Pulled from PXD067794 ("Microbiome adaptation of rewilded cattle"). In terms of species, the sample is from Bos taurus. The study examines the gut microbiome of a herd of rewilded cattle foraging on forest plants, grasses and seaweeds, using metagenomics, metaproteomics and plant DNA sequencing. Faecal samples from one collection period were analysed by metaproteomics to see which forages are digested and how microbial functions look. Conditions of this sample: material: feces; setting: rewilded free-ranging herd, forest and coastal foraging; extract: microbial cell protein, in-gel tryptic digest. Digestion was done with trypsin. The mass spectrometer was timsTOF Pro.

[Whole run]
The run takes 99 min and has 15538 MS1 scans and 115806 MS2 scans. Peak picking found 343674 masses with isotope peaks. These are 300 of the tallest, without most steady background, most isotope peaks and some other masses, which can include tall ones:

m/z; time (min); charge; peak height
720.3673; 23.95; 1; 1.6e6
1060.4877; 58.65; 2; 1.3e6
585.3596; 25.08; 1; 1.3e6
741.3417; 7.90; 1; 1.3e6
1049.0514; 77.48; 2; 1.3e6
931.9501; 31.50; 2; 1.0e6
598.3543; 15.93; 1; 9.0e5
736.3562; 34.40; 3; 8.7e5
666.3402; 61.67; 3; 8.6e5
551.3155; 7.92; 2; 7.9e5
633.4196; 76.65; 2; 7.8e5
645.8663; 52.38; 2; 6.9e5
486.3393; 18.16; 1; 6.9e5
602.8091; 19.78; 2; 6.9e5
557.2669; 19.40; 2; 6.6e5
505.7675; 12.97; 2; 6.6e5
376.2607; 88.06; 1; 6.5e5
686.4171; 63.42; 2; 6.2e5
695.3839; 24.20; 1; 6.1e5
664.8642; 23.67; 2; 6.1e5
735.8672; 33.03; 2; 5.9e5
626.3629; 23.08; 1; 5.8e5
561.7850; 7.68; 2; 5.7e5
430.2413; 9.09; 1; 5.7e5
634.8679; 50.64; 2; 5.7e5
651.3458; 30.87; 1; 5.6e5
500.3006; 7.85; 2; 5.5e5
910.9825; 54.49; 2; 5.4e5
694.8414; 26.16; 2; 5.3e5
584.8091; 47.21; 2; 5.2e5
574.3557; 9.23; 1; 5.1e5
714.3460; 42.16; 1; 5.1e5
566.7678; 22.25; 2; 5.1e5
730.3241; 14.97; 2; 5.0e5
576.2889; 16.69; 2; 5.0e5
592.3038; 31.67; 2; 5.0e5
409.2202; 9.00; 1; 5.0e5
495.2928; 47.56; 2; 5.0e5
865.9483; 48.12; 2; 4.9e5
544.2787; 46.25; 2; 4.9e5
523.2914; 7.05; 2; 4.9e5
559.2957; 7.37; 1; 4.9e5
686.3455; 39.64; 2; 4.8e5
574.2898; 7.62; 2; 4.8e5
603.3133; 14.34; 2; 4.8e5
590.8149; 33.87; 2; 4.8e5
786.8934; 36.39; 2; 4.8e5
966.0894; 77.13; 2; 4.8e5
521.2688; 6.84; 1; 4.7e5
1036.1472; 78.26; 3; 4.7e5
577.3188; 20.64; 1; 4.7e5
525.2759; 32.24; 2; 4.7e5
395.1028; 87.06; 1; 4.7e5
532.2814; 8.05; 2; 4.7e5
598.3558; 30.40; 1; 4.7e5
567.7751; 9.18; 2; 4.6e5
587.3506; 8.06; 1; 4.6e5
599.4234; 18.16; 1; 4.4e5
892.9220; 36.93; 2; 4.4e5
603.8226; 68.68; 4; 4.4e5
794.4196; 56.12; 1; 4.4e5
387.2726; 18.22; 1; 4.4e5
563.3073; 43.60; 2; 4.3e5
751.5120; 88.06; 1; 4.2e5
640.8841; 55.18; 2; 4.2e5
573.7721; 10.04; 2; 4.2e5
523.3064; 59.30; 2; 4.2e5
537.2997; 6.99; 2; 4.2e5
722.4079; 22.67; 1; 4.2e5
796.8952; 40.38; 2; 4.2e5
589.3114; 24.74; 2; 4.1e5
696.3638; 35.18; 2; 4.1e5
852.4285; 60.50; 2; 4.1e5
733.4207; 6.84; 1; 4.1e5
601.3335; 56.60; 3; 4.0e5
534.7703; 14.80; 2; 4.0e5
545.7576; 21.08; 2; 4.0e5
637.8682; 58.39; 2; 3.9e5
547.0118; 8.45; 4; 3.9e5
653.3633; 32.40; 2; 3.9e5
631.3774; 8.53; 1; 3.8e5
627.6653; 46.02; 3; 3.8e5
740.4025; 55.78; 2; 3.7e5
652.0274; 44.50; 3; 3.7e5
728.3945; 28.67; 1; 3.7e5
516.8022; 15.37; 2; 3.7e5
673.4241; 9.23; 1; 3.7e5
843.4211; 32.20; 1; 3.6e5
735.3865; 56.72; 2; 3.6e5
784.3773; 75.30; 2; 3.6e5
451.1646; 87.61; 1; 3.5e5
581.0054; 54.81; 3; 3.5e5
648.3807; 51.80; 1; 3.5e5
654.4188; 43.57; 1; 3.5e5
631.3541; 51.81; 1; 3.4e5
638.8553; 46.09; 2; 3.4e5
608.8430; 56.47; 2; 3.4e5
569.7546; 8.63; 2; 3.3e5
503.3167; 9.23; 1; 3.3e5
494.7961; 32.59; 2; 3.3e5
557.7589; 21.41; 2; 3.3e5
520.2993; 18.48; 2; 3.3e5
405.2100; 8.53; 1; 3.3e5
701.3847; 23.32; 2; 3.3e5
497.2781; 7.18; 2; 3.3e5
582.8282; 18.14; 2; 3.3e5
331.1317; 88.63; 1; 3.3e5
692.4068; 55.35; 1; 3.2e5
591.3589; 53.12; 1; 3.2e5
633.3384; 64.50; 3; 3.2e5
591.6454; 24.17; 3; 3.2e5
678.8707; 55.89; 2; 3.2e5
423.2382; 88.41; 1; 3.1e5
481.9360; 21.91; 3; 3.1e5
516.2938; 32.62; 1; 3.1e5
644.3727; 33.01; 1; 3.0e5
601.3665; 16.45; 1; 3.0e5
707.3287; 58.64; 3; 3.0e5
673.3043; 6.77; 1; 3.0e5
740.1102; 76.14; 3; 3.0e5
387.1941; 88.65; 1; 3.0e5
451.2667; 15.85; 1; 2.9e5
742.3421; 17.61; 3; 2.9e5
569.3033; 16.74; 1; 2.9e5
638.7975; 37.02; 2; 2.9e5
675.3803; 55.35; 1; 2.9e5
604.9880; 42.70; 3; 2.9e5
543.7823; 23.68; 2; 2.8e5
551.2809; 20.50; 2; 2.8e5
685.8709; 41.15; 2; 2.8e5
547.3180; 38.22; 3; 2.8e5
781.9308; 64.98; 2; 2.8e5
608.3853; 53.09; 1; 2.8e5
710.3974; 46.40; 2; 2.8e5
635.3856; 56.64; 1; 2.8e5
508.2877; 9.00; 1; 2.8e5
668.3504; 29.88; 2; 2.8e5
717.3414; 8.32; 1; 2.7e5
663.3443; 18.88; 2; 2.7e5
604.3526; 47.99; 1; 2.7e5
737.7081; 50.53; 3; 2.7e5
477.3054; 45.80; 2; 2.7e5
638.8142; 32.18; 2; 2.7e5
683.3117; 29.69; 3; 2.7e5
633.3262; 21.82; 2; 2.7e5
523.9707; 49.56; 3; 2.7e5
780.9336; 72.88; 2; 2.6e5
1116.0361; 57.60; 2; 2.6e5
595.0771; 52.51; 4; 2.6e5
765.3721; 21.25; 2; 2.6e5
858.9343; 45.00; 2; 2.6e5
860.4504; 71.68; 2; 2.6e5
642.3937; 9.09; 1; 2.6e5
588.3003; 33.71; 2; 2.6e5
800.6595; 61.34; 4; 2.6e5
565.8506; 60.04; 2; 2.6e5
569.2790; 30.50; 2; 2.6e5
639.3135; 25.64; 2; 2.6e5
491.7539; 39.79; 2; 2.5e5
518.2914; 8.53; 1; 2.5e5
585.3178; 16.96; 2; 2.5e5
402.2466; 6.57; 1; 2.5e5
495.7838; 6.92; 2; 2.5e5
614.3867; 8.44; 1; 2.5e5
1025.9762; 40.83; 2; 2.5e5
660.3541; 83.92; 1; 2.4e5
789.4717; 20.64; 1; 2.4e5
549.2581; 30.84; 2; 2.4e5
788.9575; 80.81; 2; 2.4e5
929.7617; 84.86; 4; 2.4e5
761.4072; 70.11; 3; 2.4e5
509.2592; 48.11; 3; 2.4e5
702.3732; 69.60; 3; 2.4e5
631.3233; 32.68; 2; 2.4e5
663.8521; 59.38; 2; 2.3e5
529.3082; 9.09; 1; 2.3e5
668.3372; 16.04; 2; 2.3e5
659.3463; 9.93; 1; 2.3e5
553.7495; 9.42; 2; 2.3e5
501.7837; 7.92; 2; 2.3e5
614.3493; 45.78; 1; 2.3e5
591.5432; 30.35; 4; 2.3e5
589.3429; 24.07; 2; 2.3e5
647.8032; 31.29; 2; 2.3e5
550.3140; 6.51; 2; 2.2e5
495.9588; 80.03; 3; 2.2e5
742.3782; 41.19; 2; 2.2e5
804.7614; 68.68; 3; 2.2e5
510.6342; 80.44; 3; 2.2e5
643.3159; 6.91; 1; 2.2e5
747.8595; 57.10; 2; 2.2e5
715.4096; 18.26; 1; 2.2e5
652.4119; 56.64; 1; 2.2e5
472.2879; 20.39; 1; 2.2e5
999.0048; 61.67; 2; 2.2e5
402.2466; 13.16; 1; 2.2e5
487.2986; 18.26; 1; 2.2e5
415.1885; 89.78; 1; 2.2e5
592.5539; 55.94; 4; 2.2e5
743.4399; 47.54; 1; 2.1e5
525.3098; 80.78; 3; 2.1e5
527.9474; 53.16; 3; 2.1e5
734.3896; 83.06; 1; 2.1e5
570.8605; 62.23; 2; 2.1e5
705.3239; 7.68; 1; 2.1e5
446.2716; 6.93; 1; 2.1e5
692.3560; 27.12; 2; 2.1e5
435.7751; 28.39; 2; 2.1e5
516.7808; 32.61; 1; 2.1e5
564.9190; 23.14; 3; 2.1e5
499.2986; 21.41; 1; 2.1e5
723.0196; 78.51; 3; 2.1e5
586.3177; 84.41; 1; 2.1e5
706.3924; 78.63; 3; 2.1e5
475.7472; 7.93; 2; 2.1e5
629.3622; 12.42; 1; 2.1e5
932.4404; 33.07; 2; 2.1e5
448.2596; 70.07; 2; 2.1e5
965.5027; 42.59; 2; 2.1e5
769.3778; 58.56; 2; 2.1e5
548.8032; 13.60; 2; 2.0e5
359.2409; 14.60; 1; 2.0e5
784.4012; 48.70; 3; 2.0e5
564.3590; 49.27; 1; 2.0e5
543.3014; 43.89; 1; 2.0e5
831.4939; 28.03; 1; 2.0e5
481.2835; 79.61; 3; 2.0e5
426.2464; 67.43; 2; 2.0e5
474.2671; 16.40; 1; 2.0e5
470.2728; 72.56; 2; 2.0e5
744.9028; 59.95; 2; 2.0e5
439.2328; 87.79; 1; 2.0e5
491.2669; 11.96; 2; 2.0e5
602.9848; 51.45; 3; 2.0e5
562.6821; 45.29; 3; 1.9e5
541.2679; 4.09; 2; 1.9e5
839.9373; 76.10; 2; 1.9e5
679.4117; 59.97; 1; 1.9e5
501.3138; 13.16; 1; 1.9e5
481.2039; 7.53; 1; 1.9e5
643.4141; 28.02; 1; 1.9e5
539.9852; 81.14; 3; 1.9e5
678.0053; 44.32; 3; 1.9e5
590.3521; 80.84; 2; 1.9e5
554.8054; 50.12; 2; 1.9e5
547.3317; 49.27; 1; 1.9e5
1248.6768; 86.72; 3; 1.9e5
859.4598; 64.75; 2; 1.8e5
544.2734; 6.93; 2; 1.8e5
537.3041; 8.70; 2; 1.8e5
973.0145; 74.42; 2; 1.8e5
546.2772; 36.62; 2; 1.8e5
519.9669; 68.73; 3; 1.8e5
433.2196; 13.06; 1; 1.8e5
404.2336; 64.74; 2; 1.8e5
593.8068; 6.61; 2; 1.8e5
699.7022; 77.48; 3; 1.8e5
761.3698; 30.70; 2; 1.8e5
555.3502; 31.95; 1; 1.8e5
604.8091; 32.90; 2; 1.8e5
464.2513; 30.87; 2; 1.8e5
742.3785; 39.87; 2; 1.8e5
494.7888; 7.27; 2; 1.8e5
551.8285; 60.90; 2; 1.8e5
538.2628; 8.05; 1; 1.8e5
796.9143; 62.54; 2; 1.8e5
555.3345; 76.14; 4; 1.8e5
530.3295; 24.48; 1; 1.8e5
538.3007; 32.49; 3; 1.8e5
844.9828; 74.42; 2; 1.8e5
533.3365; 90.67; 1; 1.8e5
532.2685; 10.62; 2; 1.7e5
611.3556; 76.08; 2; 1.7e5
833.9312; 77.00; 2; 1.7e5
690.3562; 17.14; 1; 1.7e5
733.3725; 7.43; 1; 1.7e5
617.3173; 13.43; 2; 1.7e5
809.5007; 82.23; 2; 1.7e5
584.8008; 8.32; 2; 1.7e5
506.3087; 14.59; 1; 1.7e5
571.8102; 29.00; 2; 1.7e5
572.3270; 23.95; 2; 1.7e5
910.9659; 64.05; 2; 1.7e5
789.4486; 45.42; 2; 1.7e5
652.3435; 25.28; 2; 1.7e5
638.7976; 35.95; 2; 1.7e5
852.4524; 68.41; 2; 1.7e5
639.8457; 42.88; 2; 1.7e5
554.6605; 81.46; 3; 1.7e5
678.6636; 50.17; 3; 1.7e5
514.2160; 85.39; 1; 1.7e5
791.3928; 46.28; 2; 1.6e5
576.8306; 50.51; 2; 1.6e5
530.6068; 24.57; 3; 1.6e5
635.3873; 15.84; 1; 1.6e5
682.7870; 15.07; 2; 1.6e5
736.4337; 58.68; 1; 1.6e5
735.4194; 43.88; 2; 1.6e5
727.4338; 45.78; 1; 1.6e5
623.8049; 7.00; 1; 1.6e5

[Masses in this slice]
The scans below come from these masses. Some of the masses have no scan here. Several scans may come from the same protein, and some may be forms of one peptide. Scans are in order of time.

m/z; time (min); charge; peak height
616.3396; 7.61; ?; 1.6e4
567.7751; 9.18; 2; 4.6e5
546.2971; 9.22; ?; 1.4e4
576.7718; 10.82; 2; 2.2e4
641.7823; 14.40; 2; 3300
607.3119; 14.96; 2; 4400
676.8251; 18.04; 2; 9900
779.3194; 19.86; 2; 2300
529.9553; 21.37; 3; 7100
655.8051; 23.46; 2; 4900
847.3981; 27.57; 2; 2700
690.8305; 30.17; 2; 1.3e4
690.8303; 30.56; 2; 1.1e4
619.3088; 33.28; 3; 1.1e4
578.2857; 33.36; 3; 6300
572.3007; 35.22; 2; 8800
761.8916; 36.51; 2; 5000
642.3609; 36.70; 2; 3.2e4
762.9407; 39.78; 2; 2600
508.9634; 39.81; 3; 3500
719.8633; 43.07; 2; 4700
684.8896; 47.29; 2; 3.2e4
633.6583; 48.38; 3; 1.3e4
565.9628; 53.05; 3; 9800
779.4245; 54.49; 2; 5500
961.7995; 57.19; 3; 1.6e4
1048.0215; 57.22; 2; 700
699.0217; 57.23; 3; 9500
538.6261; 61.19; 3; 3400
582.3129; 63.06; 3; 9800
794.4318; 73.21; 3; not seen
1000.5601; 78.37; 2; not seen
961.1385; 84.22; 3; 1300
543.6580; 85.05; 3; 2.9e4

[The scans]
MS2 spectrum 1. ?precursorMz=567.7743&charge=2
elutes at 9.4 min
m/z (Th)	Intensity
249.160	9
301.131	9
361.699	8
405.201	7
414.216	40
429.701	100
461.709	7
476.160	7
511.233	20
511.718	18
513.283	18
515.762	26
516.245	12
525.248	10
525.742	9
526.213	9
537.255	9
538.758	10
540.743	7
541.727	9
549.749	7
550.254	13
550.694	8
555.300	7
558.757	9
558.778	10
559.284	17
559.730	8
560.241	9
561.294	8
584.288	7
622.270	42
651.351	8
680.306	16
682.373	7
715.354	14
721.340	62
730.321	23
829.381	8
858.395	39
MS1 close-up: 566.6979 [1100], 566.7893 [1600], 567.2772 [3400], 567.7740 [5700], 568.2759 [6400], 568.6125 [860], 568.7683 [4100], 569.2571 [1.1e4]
Best candidate: LYHVSDSEGK - confident
Protein: Villin-1 (VIL1, Q3SZP7)
Fragment ions: 249.160 [a2] | 301.131 [internal-YH] | 414.216 [b3] | 429.701 [y8²⁺] | 511.233 [y9²⁺] | 513.283 [b4] | 558.778 [precursor-H2O²⁺] | 622.270 [y6] | 715.354 [b6] | 721.340 [y7] | 858.395 [y8]

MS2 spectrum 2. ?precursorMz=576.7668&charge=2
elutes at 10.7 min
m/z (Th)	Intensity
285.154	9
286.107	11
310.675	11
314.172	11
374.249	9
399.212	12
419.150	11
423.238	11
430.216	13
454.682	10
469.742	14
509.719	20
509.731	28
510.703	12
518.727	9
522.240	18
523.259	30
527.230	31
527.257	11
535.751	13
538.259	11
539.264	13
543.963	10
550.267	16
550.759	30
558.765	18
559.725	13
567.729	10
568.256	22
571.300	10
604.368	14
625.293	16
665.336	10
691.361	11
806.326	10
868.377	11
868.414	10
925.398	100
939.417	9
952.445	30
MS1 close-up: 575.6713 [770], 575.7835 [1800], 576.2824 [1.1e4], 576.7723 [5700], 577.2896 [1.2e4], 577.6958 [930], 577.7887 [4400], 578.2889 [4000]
Best candidate: VQGNESDTFR - confident
Protein: Villin-1 (VIL1, Q3SZP7)
Fragment ions: 285.154 [b3] | 423.238 [y3] | 454.682 [y8-NH3²⁺] | 518.727 [y9-NH3²⁺] | 527.230 [y9²⁺] | 538.259 [y4] | 568.256 [precursor-NH3²⁺] | 625.293 [y5] | 868.377 [y7] | 925.398 [y8]

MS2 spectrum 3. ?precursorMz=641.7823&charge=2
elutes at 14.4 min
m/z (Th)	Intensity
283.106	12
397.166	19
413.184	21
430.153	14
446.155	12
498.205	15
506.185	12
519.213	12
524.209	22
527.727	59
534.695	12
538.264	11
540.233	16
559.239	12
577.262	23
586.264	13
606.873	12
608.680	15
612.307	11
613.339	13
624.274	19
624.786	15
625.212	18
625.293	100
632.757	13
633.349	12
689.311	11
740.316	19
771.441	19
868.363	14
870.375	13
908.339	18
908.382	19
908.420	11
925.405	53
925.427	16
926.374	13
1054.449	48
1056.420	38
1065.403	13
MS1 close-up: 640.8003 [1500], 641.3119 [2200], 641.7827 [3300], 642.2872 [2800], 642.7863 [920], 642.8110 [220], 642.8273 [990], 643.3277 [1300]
Compared with scan 2, this peptide measures about 130.03 Da heavier. Recurring here: scan 2's y4, y5 and y8.
Best candidate: EVQ[+0.9840]GNESDTFR - confident
Protein: Villin-1 (VIL1, Q3SZP7)
Fragment ions: 446.155 [internal-NESD] | 519.213 [y9-NH3²⁺] | 527.727 [y9²⁺] | 538.264 [y4] | 577.262 [y10²⁺] | 625.293 [y5] | 908.382 [y8-NH3] | 925.405 [y8] | 1054.449 [y9]

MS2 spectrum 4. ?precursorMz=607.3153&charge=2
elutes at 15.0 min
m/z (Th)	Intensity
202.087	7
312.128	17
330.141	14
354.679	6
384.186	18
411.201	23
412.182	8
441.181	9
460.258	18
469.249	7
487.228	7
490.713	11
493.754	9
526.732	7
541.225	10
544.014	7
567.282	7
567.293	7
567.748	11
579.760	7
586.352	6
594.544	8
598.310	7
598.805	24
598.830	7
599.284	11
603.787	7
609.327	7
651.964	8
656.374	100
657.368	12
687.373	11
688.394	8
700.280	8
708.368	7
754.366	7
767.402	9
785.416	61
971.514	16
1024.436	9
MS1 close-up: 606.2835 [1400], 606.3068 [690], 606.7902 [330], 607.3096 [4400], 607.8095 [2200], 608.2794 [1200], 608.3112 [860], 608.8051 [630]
Best candidate: [+57.0215]-ANSVEPVPSTR - leaning
Protein: Villin-1 (VIL1, Q3SZP7), if the peptide is right
Fragment ions: 312.128 [b3-H2O] | 330.141 [b3] | 411.201 [b4-H2O] | 412.182 [b4-NH3] | 541.225 [b5-NH3] | 598.310 [precursor-H2O²⁺] | 598.805 [precursor-NH3²⁺] | 656.374 [y6] | 754.366 [b7] | 767.402 [y7-H2O] | 785.416 [y7] | 971.514 [y9]

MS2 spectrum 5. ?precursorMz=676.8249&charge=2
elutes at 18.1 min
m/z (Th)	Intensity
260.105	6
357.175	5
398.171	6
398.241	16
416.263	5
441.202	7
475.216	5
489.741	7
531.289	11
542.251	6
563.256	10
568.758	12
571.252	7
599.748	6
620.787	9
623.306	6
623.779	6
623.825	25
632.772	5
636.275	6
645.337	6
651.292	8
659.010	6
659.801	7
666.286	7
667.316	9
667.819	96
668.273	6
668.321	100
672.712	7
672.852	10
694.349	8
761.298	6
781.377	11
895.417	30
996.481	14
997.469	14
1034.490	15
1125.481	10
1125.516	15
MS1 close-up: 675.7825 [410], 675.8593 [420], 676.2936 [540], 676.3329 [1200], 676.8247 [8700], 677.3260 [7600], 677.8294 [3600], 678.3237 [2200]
Best candidate: QVETNSYDIQR - confident
Protein: Villin-1 (VIL1, Q3SZP7)
Fragment ions: 357.175 [b3] | 416.263 [y3] | 441.202 [b4-NH3] | 489.741 [y8-H2O²⁺] | 531.289 [y4] | 563.256 [y9²⁺] | 667.819 [precursor-H2O²⁺] | 668.321 [precursor-NH3²⁺] | 694.349 [y5] | 781.377 [y6] | 895.417 [y7] | 996.481 [y8] | 1125.516 [y9]

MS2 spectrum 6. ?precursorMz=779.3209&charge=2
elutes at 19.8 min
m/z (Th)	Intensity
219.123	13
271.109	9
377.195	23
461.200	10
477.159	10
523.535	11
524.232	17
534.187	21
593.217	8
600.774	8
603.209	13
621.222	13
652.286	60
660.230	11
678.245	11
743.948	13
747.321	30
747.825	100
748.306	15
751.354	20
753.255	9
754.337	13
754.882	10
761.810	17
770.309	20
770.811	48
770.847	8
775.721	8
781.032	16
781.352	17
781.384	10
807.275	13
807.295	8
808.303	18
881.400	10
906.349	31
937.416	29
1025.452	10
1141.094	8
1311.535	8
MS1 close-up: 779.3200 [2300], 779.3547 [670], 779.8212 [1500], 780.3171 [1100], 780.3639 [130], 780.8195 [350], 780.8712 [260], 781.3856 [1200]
Best candidate: M[+15.9949]VDDGSGEVQMW[+31.9898]R - tentative; or M[+15.9949]VDDGSGEVQM[+31.9898]WR - doubtful
Protein: Villin-1 (VIL1, Q3SZP7)
Fragment ions, taking the likeliest candidate: 477.159 [b4] | 524.232 [y3] | 534.187 [b5] | 603.209 [b6-H2O] | 621.222 [b6] | 652.286 [y4] | 660.230 [b7-H2O] | 678.245 [b7] | 747.321 [precursor-CH4SO²⁺] | 751.354 [y5] | 770.309 [precursor-H2O²⁺] | 770.811 [precursor-NH3²⁺] | 807.275 [b8] | 906.349 [b9] | 937.416 [y7] | 1311.535 [y11]

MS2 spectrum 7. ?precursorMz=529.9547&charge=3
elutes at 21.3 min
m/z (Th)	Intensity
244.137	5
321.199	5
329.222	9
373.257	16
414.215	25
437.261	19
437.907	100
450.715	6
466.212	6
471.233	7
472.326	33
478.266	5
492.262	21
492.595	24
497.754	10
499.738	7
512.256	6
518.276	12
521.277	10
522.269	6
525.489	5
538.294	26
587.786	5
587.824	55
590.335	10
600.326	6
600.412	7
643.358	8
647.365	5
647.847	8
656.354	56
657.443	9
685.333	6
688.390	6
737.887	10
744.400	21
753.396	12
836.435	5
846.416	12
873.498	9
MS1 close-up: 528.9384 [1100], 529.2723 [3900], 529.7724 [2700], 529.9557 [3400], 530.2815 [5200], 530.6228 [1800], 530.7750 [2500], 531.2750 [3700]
Compared with scan 1, the neutral mass is about 453.31 Da heavier. The peaks in common include scan 1's b3. Shifted by that mass, divided by the ion's charge: that scan's y8²⁺ to 656.354 (y12²⁺ here), y9²⁺ to 737.887 (y13²⁺ here).
Best candidate: LYHVSDSEGKVVVR - confident
Protein: Villin-1 (VIL1, Q3SZP7)
Fragment ions: 329.222 [y6²⁺] | 373.257 [y3] | 414.215 [b3] | 437.261 [y8²⁺] | 437.907 [y12³⁺] | 466.212 [b8²⁺] | 472.326 [y4] | 492.262 [y13³⁺] | 492.595 [y13³⁺ isotope] | 538.294 [y10²⁺] | 587.824 [y11²⁺] | 600.412 [y5] | 647.847 [y12-NH3²⁺] | 656.354 [y12²⁺] | 657.443 [y6] | 737.887 [y13²⁺]

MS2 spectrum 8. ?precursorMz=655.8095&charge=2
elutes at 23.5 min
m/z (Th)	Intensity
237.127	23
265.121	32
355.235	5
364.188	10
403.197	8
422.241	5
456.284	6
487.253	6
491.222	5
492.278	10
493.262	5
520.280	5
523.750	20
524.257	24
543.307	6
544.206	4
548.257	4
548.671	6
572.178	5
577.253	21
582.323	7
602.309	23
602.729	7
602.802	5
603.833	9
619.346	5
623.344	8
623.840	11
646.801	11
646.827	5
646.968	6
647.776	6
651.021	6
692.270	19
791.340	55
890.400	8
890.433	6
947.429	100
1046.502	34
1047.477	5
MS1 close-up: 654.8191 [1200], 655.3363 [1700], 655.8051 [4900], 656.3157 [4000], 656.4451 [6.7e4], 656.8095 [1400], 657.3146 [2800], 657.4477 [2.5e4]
Best candidate: TYVGVVDGEDEK - confident
Protein: Villin-1 (VIL1, Q3SZP7)
Fragment ions: 237.127 [a2] | 265.121 [b2] | 355.235 [internal-VGVV] | 364.188 [b3] | 403.197 [b4-H2O] | 520.280 [b5] | 523.750 [y10²⁺] | 577.253 [y5] | 619.346 [b6] | 646.801 [precursor-H2O²⁺] | 692.270 [y6] | 791.340 [y7] | 890.400 [y8] | 947.429 [y9] | 1046.502 [y10]

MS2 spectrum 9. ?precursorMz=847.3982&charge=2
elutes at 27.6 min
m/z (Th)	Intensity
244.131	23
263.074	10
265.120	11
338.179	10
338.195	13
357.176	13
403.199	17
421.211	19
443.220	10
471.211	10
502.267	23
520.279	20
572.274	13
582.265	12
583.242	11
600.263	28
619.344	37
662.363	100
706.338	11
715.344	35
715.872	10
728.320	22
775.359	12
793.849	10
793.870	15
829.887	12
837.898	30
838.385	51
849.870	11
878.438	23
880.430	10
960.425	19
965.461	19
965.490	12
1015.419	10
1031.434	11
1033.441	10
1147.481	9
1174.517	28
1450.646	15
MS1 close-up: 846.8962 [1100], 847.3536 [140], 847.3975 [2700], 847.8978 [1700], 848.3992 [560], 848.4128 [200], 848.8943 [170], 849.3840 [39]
Compared with scan 8, this peptide measures about 383.18 Da heavier. Recurring here: scan 8's b2, b5 and b6. Shifted by that mass, divided by the ion's charge: scan 8's y5 to 960.425 (y9 here), y7 to 1174.517 (y11 here), y10²⁺ to 715.344 (y14²⁺ here).
Best candidate: TYVGVVDGEDEKASPQ - leaning
Protein: Villin-1 (VIL1, Q3SZP7), if the peptide is right
Fragment ions: 244.131 [y2] | 265.120 [b2] | 403.199 [b4-H2O] | 421.211 [b4] | 502.267 [b5-H2O] | 520.279 [b5] | 619.344 [b6] | 706.338 [y14-H2O²⁺] | 715.344 [y14²⁺] | 838.385 [precursor-H2O²⁺] | 960.425 [y9] | 1174.517 [y11] | 1450.646 [b14]

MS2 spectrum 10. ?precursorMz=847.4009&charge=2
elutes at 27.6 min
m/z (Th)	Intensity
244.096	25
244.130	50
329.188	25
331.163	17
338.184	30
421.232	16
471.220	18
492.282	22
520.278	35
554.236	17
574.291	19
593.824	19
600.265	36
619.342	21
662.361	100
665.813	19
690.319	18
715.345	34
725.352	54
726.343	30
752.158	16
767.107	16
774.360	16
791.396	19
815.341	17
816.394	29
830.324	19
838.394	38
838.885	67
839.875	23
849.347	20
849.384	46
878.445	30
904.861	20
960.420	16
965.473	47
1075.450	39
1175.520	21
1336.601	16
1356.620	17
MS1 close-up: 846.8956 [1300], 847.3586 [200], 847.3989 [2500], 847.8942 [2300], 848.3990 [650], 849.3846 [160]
Compared with scan 8, this peptide measures about 383.18 Da heavier. Recurring here: scan 8's b5 and b6. Moved by the same mass, divided by the ion's charge: that scan's y5 to 960.420 (y9 here), y6 to 1075.450 (y10 here), y10²⁺ to 715.345 (y14²⁺ here).
Best candidate: TYVGVVDGEDEKASPQ - confident
Protein: Villin-1 (VIL1, Q3SZP7)
Fragment ions: 244.130 [y2] | 331.163 [y3] | 492.282 [a5] | 520.278 [b5] | 619.342 [b6] | 665.813 [y13²⁺] | 715.345 [y14²⁺] | 774.360 [y7] | 791.396 [b8] | 838.394 [precursor-H2O²⁺] | 838.885 [precursor-NH3²⁺] | 960.420 [y9] | 1075.450 [y10]

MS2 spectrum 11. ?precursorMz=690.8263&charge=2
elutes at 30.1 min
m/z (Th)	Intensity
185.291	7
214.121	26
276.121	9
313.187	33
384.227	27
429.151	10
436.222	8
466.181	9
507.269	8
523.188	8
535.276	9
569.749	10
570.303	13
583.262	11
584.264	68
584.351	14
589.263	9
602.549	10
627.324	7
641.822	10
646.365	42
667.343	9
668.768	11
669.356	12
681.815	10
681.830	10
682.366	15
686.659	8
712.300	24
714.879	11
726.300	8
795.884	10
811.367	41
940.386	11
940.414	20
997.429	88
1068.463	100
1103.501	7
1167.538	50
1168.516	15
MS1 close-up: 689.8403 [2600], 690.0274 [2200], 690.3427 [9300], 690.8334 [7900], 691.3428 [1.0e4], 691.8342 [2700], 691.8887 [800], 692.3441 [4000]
Best candidate: NVVAGEVEM[+15.9949]SW[+15.9949]K - leaning
Protein: Villin-1 (VIL1, Q3SZP7), if the peptide is right
Fragment ions: 214.121 [b2] | 313.187 [b3] | 384.227 [b4] | 436.222 [y3] | 583.262 [y4] | 584.264 [y10²⁺] | 669.356 [b7] | 681.815 [precursor-H2O²⁺] | 712.300 [y5] | 811.367 [y6] | 940.414 [y7] | 997.429 [y8] | 1068.463 [y9] | 1167.538 [y10]

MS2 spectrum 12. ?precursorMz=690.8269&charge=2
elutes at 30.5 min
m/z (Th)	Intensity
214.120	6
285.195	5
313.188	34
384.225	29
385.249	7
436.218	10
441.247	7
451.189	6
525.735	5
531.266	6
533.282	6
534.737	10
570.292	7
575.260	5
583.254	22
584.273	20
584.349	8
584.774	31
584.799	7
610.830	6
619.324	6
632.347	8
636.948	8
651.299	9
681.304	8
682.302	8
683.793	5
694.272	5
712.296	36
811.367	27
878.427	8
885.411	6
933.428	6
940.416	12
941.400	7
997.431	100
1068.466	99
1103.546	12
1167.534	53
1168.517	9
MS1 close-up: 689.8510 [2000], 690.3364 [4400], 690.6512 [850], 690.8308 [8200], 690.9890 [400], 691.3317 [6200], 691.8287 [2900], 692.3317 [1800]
Best candidate: NVVAGEVEM[+15.9949]SW[+15.9949]K - leaning
Protein: Villin-1 (VIL1, Q3SZP7), if the peptide is right
Fragment ions: 214.120 [b2] | 285.195 [a3] | 313.188 [b3] | 384.225 [b4] | 436.218 [y3] | 441.247 [b5] | 525.735 [y9-H2O²⁺] | 534.737 [y9²⁺] | 570.292 [b6] | 575.260 [y10-H2O²⁺] | 583.254 [y4] | 584.273 [y10²⁺] | 712.296 [y5] | 811.367 [y6] | 933.428 [y8-CH4SO] | 940.416 [y7] | 997.431 [y8] | 1068.466 [y9] | 1103.546 [y10-CH4SO] | 1167.534 [y10]

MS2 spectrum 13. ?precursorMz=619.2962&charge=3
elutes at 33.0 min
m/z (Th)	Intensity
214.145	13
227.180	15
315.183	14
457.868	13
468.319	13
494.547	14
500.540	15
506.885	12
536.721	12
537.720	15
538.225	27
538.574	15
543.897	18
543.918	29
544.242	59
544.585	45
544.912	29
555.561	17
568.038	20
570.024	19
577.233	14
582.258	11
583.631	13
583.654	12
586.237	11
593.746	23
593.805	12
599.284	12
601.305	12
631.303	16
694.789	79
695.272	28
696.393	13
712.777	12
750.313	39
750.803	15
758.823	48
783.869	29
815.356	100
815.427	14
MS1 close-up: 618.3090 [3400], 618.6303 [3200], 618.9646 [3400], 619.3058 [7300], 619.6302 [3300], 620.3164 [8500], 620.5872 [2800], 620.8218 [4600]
Best candidate: LIIQW[+15.9949]NGPESNHM[+15.9949]ER - doubtful
Protein: Villin-1 (VIL1, Q3SZP7), if the peptide is right
Fragment ions: 468.319 [b4] | 536.721 [y9²⁺] | 593.746 [y10²⁺] | 694.789 [y11²⁺] | 750.313 [y12-NH3²⁺] | 758.823 [y12²⁺] | 815.356 [y13²⁺]

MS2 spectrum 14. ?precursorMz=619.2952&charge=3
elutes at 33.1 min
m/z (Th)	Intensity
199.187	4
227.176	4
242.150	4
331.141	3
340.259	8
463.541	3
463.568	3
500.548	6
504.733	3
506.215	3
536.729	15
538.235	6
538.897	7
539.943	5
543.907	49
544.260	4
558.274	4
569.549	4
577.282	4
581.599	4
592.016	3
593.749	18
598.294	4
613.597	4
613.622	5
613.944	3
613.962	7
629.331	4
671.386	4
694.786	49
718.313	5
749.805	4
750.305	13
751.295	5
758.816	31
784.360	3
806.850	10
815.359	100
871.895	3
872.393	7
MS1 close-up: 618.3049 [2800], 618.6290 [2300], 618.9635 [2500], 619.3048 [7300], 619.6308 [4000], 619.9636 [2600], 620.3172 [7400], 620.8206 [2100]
Best candidate: LIIQW[+15.9949]NGPESNHM[+15.9949]ER - doubtful
Protein: Villin-1 (VIL1, Q3SZP7), if the peptide is right
Fragment ions: 227.176 [b2] | 242.150 [internal-IQ] | 331.141 [internal-QW[+15.9949]] | 340.259 [b3] | 506.215 [y12³⁺] | 536.729 [y9²⁺] | 543.907 [y13³⁺] | 581.599 [y14³⁺] | 593.749 [y10²⁺] | 613.622 [precursor-NH3³⁺] | 694.786 [y11²⁺] | 749.805 [y12-H2O²⁺] | 750.305 [y12-NH3²⁺] | 758.816 [y12²⁺] | 806.850 [y13-NH3²⁺] | 815.359 [y13²⁺] | 871.895 [y14²⁺]

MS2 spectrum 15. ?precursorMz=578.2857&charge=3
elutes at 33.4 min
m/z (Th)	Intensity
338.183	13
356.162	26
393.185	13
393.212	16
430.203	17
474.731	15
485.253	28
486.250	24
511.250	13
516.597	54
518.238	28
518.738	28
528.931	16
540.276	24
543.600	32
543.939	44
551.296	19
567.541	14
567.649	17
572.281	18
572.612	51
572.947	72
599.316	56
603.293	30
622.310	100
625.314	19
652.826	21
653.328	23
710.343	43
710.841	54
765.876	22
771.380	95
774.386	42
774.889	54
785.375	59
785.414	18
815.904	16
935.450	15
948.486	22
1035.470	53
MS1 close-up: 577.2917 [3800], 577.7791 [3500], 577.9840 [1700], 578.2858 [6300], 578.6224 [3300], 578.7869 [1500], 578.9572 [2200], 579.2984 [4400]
Best candidate: NAKDVAVSYYHFYR - confident
Protein: Sulfotransferase 1A1 (SULT1A1, P50227)
Fragment ions: 338.183 [y2] | 393.212 [b8²⁺] | 485.253 [y3] | 511.250 [b5-NH3] | 516.597 [y12³⁺] | 518.238 [y7²⁺] | 518.738 [y7²⁺ isotope] | 540.276 [y13³⁺] | 572.281 [precursor-H2O³⁺] | 572.612 [precursor-NH3³⁺] | 572.947 [precursor-NH3³⁺ isotope] | 599.316 [b6] | 603.293 [y9²⁺] | 622.310 [y4] | 652.826 [y10²⁺] | 653.328 [y10²⁺ isotope] | 710.343 [y11²⁺] | 710.841 [y11²⁺ isotope] | 765.876 [y12-NH3²⁺] | 774.386 [y12²⁺] | 774.889 [y12²⁺ isotope] | 785.375 [y5] | 785.414 [b8] | 948.486 [b9] | 1035.470 [y7]

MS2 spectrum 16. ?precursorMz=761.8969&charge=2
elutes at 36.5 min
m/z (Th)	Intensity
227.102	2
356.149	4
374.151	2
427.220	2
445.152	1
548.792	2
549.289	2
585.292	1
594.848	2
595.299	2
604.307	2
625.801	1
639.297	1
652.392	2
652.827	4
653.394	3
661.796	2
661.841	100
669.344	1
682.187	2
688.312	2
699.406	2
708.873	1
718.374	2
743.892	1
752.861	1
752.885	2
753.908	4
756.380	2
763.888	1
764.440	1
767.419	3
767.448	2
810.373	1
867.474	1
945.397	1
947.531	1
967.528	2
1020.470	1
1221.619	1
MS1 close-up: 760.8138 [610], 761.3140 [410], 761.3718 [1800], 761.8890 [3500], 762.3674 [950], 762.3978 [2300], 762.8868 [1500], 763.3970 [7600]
Best candidate: SLPEETVDHIVQR - confident
Protein: Sulfotransferase 1A1 (SULT1A1, P50227)
Fragment ions: 227.102 [internal-PE] | 356.149 [internal-PEE] | 427.220 [b4] | 548.792 [y9²⁺] | 549.289 [y9²⁺ isotope] | 604.307 [y10-H2O²⁺] | 639.297 [b6-H2O] | 652.392 [y5] | 661.841 [y11²⁺] | 756.380 [b7] | 767.419 [y6] | 967.528 [y8]

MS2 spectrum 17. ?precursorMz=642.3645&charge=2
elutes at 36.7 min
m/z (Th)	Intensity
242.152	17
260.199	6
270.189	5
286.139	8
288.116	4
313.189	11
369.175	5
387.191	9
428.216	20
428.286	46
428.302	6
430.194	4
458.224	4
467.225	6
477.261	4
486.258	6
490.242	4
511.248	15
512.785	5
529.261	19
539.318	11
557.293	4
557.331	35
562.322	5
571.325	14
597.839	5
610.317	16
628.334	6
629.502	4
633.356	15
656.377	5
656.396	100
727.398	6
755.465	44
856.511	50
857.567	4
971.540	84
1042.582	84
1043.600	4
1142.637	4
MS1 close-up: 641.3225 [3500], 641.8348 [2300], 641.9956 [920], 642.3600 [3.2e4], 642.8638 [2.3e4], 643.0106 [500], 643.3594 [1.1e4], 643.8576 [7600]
Best candidate: AAVADTVVEPALK - confident
Protein: Villin-1 (VIL1, Q3SZP7)
Fragment ions: 242.152 [b3] | 260.199 [y2] | 286.139 [internal-VAD] | 313.189 [b4] | 428.216 [b5] | 428.286 [y4] | 477.261 [y9-H2O²⁺] | 511.248 [b6-H2O] | 512.785 [y10-H2O²⁺] | 529.261 [b6] | 539.318 [y5-H2O] | 557.331 [y5] | 562.322 [y11-H2O²⁺] | 571.325 [y11²⁺] | 597.839 [y12-H2O²⁺] | 610.317 [b7-H2O] | 628.334 [b7] | 633.356 [precursor-H2O²⁺] | 656.396 [y6] | 727.398 [b8] | 755.465 [y7] | 856.511 [y8] | 971.540 [y9] | 1042.582 [y10]

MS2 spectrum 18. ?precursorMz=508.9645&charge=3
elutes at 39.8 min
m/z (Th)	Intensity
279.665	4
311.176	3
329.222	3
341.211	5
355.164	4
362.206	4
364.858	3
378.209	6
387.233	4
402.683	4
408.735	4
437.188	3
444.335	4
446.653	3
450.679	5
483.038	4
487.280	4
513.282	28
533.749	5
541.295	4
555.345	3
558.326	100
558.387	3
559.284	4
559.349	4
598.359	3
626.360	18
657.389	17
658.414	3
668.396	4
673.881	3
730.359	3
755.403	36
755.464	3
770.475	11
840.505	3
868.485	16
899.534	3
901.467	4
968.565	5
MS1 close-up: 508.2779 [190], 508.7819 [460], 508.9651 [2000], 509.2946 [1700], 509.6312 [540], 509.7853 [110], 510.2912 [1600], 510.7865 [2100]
Best candidate: RIENLELVPVNTK - confident
Protein: Villin-1 (VIL1, Q3SZP7)
Fragment ions: 279.665 [y5²⁺] | 362.206 [y3] | 378.209 [b6²⁺] | 513.282 [b4] | 541.295 [y5-NH3] | 558.326 [y5] | 626.360 [b5] | 657.389 [y6] | 755.403 [b6] | 770.475 [y7] | 868.485 [b7] | 899.534 [y8]

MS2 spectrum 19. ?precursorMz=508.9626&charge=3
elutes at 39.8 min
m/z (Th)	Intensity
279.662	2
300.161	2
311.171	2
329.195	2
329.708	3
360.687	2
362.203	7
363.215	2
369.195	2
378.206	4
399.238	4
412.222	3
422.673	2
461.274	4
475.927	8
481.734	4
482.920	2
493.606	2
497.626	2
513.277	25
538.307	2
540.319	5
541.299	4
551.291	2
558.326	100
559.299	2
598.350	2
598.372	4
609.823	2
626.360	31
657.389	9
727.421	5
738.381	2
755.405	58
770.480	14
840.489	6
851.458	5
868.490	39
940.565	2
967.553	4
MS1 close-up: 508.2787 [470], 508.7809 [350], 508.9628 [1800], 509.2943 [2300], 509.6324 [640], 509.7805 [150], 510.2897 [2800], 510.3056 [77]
Same precursor as scan 18 and at about the same time. The peaks in common include scan 18's b6, b6²⁺, b7, y3, y5, y5²⁺, y6 and y7.
Best candidate: RIENLELVPVNTK - confident
Protein: Villin-1 (VIL1, Q3SZP7)
Fragment ions: 279.662 [y5²⁺] | 311.171 [internal-PVN] | 329.195 [y6²⁺] | 362.203 [y3] | 369.195 [b6-H2O²⁺] | 378.206 [b6²⁺] | 399.238 [b3] | 412.222 [internal-PVNT] | 461.274 [y4] | 513.277 [b4] | 540.319 [y5-H2O] | 541.299 [y5-NH3] | 558.326 [y5] | 626.360 [b5] | 657.389 [y6] | 738.381 [b6-NH3] | 755.405 [b6] | 770.480 [y7] | 840.489 [a7] | 851.458 [b7-NH3] | 868.490 [b7] | 967.553 [b8]

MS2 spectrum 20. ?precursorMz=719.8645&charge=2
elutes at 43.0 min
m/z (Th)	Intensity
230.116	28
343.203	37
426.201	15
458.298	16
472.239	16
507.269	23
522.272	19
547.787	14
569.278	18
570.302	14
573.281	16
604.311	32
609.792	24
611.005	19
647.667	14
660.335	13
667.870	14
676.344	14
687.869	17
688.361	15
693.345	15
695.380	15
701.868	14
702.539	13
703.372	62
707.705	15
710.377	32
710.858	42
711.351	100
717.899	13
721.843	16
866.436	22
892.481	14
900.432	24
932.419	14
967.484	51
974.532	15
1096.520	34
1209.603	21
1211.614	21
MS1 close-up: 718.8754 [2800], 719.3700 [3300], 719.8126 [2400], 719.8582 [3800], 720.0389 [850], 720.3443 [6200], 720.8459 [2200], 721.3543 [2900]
Best candidate: TQLETYVSNLDR - confident
Protein: Polypeptide N-acetylgalactosaminyltransferase (GALNT4, A7YY74)
Fragment ions: 230.116 [b2] | 343.203 [b3] | 472.239 [b4] | 573.281 [b5] | 604.311 [y5] | 660.335 [y11-H2O²⁺] | 703.372 [y6] | 710.858 [precursor-H2O²⁺] | 711.351 [precursor-NH3²⁺] | 866.436 [y7] | 967.484 [y8] | 1096.520 [y9] | 1209.603 [y10]

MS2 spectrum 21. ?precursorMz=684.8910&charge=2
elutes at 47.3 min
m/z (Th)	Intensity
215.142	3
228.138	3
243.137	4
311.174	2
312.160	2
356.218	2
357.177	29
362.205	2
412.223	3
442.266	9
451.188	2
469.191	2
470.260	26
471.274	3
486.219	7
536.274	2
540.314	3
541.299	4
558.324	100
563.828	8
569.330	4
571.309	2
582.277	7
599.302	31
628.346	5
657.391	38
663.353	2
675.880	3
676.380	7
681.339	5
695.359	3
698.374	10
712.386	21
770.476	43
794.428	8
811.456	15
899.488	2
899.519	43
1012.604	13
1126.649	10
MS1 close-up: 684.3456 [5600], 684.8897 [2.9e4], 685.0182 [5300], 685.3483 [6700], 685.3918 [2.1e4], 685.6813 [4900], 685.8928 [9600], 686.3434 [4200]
Compared with scan 19, the neutral mass is about 156.10 Da lighter. Recurring here: scan 19's y3, y5, y6 and y7. Shifted by that mass: that scan's b3 to 243.137 (b2 here), b4 to 357.177 (b3 here), b5 to 470.260 (b4 here), b6 to 599.302 (b5 here), b7 to 712.386 (b6 here).
Best candidate: IENLELVPVNTK - confident
Protein: Villin-1 (VIL1, Q3SZP7)
Fragment ions: 243.137 [b2] | 356.218 [internal-LEL] | 357.177 [b3] | 362.205 [y3] | 442.266 [a4] | 470.260 [b4] | 486.219 [internal-ENLE] | 540.314 [y5-H2O] | 541.299 [y5-NH3] | 558.324 [y5] | 563.828 [y10²⁺] | 571.309 [a5] | 582.277 [b5-NH3] | 599.302 [b5] | 628.346 [y11²⁺] | 657.391 [y6] | 675.880 [precursor-H2O²⁺] | 676.380 [precursor-NH3²⁺] | 695.359 [b6-NH3] | 712.386 [b6] | 770.476 [y7] | 794.428 [b7-NH3] | 811.456 [b7] | 899.519 [y8] | 1012.604 [y9] | 1126.649 [y10]

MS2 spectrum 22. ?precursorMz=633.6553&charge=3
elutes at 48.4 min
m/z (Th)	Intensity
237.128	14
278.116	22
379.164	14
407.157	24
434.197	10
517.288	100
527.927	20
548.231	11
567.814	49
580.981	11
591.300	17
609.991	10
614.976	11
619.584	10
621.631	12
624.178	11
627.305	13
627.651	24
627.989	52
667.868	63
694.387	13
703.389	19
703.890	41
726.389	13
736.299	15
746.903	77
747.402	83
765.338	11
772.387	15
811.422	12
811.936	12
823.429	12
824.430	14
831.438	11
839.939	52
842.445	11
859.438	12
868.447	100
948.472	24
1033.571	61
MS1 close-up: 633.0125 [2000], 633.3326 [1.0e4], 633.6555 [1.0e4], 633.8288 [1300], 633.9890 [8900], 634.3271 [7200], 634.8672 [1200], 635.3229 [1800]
Best candidate: YGGESASITPLEDLYKR - confident
Protein: Rab GDP dissociation inhibitor beta (GDI2, P50397)
Fragment ions: 278.116 [b3] | 379.164 [a4] | 407.157 [b4] | 517.288 [y8²⁺] | 567.814 [y9²⁺] | 627.651 [precursor-H2O³⁺] | 627.989 [precursor-NH3³⁺] | 667.868 [y11²⁺] | 694.387 [y5] | 703.389 [y12²⁺] | 746.903 [y13²⁺] | 747.402 [y13²⁺ isotope] | 765.338 [b8] | 811.422 [y14²⁺] | 823.429 [y6] | 839.939 [y15²⁺] | 859.438 [y16-H2O²⁺] | 868.447 [y16²⁺] | 1033.571 [y8]

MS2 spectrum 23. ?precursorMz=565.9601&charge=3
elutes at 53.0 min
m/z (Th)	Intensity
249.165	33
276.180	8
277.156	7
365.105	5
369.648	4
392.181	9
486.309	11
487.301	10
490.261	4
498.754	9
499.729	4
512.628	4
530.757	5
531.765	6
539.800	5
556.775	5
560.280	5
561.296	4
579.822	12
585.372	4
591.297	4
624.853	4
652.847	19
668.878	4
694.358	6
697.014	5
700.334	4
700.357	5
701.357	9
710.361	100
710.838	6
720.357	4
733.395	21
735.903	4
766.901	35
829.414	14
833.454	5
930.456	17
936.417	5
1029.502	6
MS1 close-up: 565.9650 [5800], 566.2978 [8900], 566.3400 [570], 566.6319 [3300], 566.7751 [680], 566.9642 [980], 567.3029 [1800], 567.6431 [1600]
Best candidate: YLDFKVTEGSFVYK - fairly confident
Protein: Rab GDP dissociation inhibitor beta (GDI2, P50397)
Fragment ions: 277.156 [b2] | 392.181 [b3] | 498.754 [b8²⁺] | 560.280 [precursor-NH3³⁺] | 652.847 [y11²⁺] | 701.357 [y12-H2O²⁺] | 710.361 [y12²⁺] | 766.901 [y13²⁺] | 829.414 [y7] | 930.456 [y8]

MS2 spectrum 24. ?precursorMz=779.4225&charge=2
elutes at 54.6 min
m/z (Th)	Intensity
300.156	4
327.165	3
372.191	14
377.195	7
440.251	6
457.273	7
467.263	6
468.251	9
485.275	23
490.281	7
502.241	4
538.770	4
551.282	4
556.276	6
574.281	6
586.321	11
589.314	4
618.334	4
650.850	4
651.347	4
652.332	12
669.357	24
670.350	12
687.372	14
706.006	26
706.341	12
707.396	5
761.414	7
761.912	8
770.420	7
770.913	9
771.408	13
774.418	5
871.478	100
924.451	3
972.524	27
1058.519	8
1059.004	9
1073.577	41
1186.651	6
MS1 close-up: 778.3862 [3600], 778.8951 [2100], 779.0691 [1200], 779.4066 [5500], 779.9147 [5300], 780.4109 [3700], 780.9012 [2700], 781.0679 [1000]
Best candidate: GSLNITTPGVQIW[+15.9949]R - leaning
Protein: Villin-1 (VIL1, Q3SZP7), if the peptide is right
Fragment ions: 300.156 [internal-TTP] | 372.191 [b4] | 377.195 [y2] | 467.263 [b5-H2O] | 468.251 [b5-NH3] | 485.275 [b5] | 490.281 [y3] | 586.321 [b6] | 618.334 [y4] | 650.850 [y11²⁺] | 651.347 [y11²⁺ isotope] | 669.357 [b7-H2O] | 670.350 [b7-NH3] | 687.372 [b7] | 707.396 [y12²⁺] | 770.420 [precursor-H2O²⁺] | 770.913 [precursor-NH3²⁺] | 771.408 [precursor-NH3²⁺ isotope] | 774.418 [y6] | 871.478 [y7] | 972.524 [y8] | 1073.577 [y9] | 1186.651 [y10]

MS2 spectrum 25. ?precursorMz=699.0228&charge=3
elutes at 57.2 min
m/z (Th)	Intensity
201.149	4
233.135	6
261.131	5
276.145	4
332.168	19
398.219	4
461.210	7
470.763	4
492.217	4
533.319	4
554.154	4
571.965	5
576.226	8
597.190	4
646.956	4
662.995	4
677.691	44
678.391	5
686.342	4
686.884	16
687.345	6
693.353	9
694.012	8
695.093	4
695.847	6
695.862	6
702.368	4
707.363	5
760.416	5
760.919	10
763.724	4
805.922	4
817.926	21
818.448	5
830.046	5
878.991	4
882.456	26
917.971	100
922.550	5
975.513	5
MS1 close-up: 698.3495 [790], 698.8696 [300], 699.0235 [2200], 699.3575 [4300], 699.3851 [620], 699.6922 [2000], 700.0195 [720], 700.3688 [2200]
Best candidate: M[+15.9949]IAEDFPGIGNKVDAVFQK - fairly confident
Protein: Interstitial collagenase (MMP1, P28053)
Fragment ions: 233.135 [a2] | 261.131 [b2] | 332.168 [b3] | 461.210 [b4] | 576.226 [b5] | 677.691 [precursor-CH4SO³⁺] | 686.342 [b13-NH3²⁺] | 686.884 [y13²⁺] | 693.353 [precursor-NH3³⁺] | 707.363 [y6] | 760.416 [y14²⁺] | 817.926 [y15²⁺] | 882.456 [y16²⁺] | 917.971 [y17²⁺]

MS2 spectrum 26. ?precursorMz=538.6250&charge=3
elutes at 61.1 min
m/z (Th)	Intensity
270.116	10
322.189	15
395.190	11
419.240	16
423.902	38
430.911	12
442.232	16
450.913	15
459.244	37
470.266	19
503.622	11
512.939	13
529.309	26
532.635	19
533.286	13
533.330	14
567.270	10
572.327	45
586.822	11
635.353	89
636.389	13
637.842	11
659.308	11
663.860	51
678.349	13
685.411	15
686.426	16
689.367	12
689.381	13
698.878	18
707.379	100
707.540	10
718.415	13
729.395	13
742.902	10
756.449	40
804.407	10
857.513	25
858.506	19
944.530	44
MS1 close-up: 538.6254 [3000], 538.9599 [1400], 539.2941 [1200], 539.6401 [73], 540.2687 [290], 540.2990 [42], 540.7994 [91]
Best candidate: SLSGPDLSTAILHFR - confident
Protein: Microsomal glutathione S-transferase 1 (MGST1, Q64L89)
Fragment ions: 322.189 [y2] | 442.232 [b5] | 459.244 [y3] | 529.309 [y9²⁺] | 572.327 [y4] | 586.822 [y10²⁺] | 635.353 [y11²⁺] | 637.842 [b13-H2O²⁺] | 663.860 [y12²⁺] | 685.411 [y5] | 707.379 [y13²⁺] | 756.449 [y6] | 944.530 [y8]

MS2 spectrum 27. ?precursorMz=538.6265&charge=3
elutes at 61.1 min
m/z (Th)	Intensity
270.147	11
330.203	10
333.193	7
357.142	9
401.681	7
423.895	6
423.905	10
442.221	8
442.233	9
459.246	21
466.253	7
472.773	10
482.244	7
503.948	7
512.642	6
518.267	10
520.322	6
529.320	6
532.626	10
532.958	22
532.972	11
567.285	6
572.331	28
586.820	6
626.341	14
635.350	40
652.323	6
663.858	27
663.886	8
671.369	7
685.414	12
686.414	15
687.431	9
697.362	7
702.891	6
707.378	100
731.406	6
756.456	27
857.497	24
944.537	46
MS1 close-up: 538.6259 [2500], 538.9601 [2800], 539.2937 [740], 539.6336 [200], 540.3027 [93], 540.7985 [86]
Same precursor as scan 26 and at about the same time. Shared peaks include scan 26's y5, y6, y8, y9²⁺, y10²⁺, y11²⁺, y12²⁺ and y13²⁺.
Best candidate: SLSGPDLSTAILHFR - confident
Protein: Microsomal glutathione S-transferase 1 (MGST1, Q64L89)
Fragment ions: 270.147 [b3-H2O] | 357.142 [internal-SGPD] | 442.221 [y3-NH3] | 442.233 [b5] | 459.246 [y3] | 472.773 [y8²⁺] | 529.320 [y9²⁺] | 532.626 [precursor-H2O³⁺] | 532.958 [precursor-NH3³⁺] | 572.331 [y4] | 586.820 [y10²⁺] | 626.341 [y11-H2O²⁺] | 635.350 [y11²⁺] | 652.323 [b7-H2O] | 663.858 [y12²⁺] | 685.414 [y5] | 707.378 [y13²⁺] | 756.456 [y6] | 857.497 [y7] | 944.537 [y8]

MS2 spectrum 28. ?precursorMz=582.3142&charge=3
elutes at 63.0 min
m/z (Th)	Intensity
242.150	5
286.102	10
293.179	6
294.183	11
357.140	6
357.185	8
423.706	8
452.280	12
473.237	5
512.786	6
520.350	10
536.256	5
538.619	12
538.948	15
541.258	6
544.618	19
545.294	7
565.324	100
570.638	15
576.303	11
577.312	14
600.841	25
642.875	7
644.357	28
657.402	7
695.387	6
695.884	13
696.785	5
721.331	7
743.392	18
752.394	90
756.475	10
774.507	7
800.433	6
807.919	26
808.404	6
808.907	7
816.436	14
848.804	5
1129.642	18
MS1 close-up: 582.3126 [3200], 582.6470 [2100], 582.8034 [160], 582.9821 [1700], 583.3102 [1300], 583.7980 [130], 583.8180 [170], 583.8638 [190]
Best candidate: LQDTSAPEFVHIIFK - confident
Protein: Epidermal growth factor receptor kinase substrate 8-like protein 3 (EPS8L3, F1N4S3)
Fragment ions: 242.150 [b2] | 294.183 [y2] | 452.280 [y7²⁺] | 473.237 [internal-PEFV] | 520.350 [y4] | 544.618 [y14³⁺] | 565.324 [y9²⁺] | 576.303 [precursor-H2O³⁺] | 600.841 [y10²⁺] | 644.357 [y11²⁺] | 657.402 [y5] | 743.392 [y13-H2O²⁺] | 752.394 [y13²⁺] | 756.475 [y6] | 807.919 [y14-NH3²⁺] | 816.436 [y14²⁺] | 1129.642 [y9]

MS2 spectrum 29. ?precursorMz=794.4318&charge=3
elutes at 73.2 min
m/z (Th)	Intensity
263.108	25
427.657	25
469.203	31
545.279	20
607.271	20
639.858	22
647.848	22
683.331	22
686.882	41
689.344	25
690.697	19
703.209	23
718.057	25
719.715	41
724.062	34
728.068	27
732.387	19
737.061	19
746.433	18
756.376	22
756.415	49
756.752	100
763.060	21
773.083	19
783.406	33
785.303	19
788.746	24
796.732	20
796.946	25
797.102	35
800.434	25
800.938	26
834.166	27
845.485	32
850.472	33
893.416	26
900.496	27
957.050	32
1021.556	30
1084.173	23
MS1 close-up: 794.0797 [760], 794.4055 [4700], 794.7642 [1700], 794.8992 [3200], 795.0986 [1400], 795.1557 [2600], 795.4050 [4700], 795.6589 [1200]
Best candidate: NPQELTVVQGEVLEVLDQSKR - fairly confident
Protein: Epidermal growth factor receptor kinase substrate 8-like protein 3 (EPS8L3, F1N4S3)
Fragment ions: 469.203 [b4] | 683.331 [b6] | 686.882 [y12²⁺] | 724.062 [y19³⁺] | 756.415 [y20³⁺] | 756.752 [y20³⁺ isotope] | 788.746 [precursor-NH3³⁺] | 800.434 [y14²⁺] | 800.938 [y14²⁺ isotope] | 845.485 [y7] | 900.496 [y16²⁺] | 957.050 [y17²⁺] | 1021.556 [y18²⁺]

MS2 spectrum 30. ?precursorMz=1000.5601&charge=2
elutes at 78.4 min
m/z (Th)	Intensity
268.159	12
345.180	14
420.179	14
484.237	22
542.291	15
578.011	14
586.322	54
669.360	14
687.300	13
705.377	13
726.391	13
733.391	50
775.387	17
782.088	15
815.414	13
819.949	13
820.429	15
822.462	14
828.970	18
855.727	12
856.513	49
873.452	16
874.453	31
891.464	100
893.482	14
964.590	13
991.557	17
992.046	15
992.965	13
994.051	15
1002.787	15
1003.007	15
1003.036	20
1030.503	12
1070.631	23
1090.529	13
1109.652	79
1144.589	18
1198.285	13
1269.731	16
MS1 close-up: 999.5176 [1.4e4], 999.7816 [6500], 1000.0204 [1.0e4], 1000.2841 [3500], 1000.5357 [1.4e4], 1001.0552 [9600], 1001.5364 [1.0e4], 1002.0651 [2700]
Best candidate: VPFLEFSAPGVPTGVELLK - fairly confident
Protein: Sulfotransferase 1A1 (SULT1A1, P50227)
Fragment ions: 484.237 [internal-PTGVE] | 586.322 [b5] | 733.391 [b6] | 819.949 [y16-H2O²⁺] | 820.429 [b7] | 828.970 [y16²⁺] | 856.513 [y8] | 873.452 [b8-H2O] | 891.464 [b8] | 893.482 [y17-H2O²⁺] | 991.557 [precursor-H2O²⁺] | 992.046 [precursor-NH3²⁺] | 1109.652 [y11] | 1144.589 [b11]

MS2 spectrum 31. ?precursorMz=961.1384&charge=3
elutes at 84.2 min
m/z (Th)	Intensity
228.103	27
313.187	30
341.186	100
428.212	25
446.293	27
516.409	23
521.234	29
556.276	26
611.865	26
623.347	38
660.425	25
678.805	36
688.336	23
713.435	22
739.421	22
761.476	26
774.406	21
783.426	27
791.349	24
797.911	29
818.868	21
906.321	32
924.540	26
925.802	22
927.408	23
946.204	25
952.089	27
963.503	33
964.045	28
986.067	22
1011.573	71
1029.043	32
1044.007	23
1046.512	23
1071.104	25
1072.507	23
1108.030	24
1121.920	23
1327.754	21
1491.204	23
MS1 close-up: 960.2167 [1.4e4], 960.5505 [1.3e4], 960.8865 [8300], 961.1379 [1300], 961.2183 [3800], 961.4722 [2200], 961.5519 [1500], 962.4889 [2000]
Best candidate: [+42.0106]-ANLSQLM[+15.9949]ENEVFM[+15.9949]AFASYTTIVLSK - fairly confident
Protein: Microsomal glutathione S-transferase 1 (MGST1, Q64L89)
Fragment ions: 313.187 [a3] | 341.186 [b3] | 428.212 [b4] | 446.293 [y4] | 556.276 [b5] | 660.425 [y6] | 761.476 [y7] | 797.911 [y14²⁺] | 924.540 [y8] | 927.408 [b8-H2O] | 1011.573 [y9]

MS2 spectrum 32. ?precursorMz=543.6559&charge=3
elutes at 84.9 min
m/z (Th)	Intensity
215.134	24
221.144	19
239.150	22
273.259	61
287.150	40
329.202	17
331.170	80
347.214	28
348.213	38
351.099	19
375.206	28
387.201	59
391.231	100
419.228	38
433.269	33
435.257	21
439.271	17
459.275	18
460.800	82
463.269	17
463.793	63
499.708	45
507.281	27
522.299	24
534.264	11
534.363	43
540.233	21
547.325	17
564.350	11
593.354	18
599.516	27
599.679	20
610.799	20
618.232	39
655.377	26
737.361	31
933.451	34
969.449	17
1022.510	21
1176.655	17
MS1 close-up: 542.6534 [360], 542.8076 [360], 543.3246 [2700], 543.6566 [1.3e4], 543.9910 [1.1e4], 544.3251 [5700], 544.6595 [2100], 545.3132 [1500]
Best candidate: unidentified

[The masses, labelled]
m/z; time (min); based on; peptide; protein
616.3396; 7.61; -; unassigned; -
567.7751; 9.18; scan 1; LYHVSDSEGK; VIL1
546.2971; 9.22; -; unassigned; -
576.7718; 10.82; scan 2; VQGNESDTFR; VIL1
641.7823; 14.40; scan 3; EVQ[+0.9840]GNESDTFR; VIL1
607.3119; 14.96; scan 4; [+57.0215]-ANSVEPVPSTR (uncertain); VIL1, if the peptide is right
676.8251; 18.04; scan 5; QVETNSYDIQR; VIL1
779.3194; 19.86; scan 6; M[+15.9949]VDDGSGEVQMW[+31.9898]R (site uncertain); VIL1
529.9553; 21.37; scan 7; LYHVSDSEGKVVVR; VIL1
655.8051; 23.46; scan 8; TYVGVVDGEDEK; VIL1
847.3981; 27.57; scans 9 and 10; TYVGVVDGEDEKASPQ; VIL1
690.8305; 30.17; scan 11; NVVAGEVEM[+15.9949]SW[+15.9949]K (uncertain); VIL1, if the peptide is right
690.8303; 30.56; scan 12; NVVAGEVEM[+15.9949]SW[+15.9949]K (uncertain); VIL1, if the peptide is right
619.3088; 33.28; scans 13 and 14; LIIQW[+15.9949]NGPESNHM[+15.9949]ER (only a guess); VIL1, if the peptide is right
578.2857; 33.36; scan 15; NAKDVAVSYYHFYR; SULT1A1
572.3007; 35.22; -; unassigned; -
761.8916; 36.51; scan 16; SLPEETVDHIVQR; SULT1A1
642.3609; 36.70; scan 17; AAVADTVVEPALK; VIL1
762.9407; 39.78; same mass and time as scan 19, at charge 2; RIENLELVPVNTK; VIL1
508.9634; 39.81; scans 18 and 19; RIENLELVPVNTK; VIL1
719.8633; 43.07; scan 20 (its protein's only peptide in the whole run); TQLETYVSNLDR; GALNT4 (rests on one peptide)
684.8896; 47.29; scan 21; IENLELVPVNTK; VIL1
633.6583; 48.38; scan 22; YGGESASITPLEDLYKR; GDI2
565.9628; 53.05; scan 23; YLDFKVTEGSFVYK; GDI2
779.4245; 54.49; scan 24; GSLNITTPGVQIW[+15.9949]R (uncertain); VIL1, if the peptide is right
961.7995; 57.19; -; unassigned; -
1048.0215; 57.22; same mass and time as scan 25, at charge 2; M[+15.9949]IAEDFPGIGNKVDAVFQK; MMP1
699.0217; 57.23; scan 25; M[+15.9949]IAEDFPGIGNKVDAVFQK; MMP1
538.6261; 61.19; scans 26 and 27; SLSGPDLSTAILHFR; MGST1
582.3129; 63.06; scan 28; LQDTSAPEFVHIIFK; EPS8L3
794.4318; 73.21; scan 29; NPQELTVVQGEVLEVLDQSKR; EPS8L3
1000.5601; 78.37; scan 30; VPFLEFSAPGVPTGVELLK; SULT1A1
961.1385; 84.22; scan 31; [+42.0106]-ANLSQLM[+15.9949]ENEVFM[+15.9949]AFASYTTIVLSK; MGST1
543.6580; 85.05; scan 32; unassigned; -

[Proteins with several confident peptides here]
- Scans 1, 2, 3, 5, 6, 7, 8, 10, 17, 18, 19 and 21: 11 peptides of Villin-1 (VIL1, Q3SZP7). These scans cover residues 98-108, 128-138, 206-221, 238-250, 255-268 and 392-416 of its 827 residues. Scans 4, 9, 11, 12, 13, 14 and 24 may belong here too.
- Scans 15, 16 and 30: 3 peptides of Sulfotransferase 1A1 (SULT1A1, P50227). These scans cover residues 79-97, 131-144 and 214-226 of its 295 residues.
- Scans 22 and 23: 2 peptides of Rab GDP dissociation inhibitor beta (GDI2, P50397). These scans cover residues 39-55 and 99-112 of its 445 residues.
- Scans 26, 27 and 31: 2 peptides of Microsomal glutathione S-transferase 1 (MGST1, Q64L89). These scans cover residues 2-26 and 94-108 of its 155 residues.
- Scans 28 and 29: 2 peptides of Epidermal growth factor receptor kinase substrate 8-like protein 3 (EPS8L3, F1N4S3). These scans cover residues 309-323 and 464-484 of its 592 residues.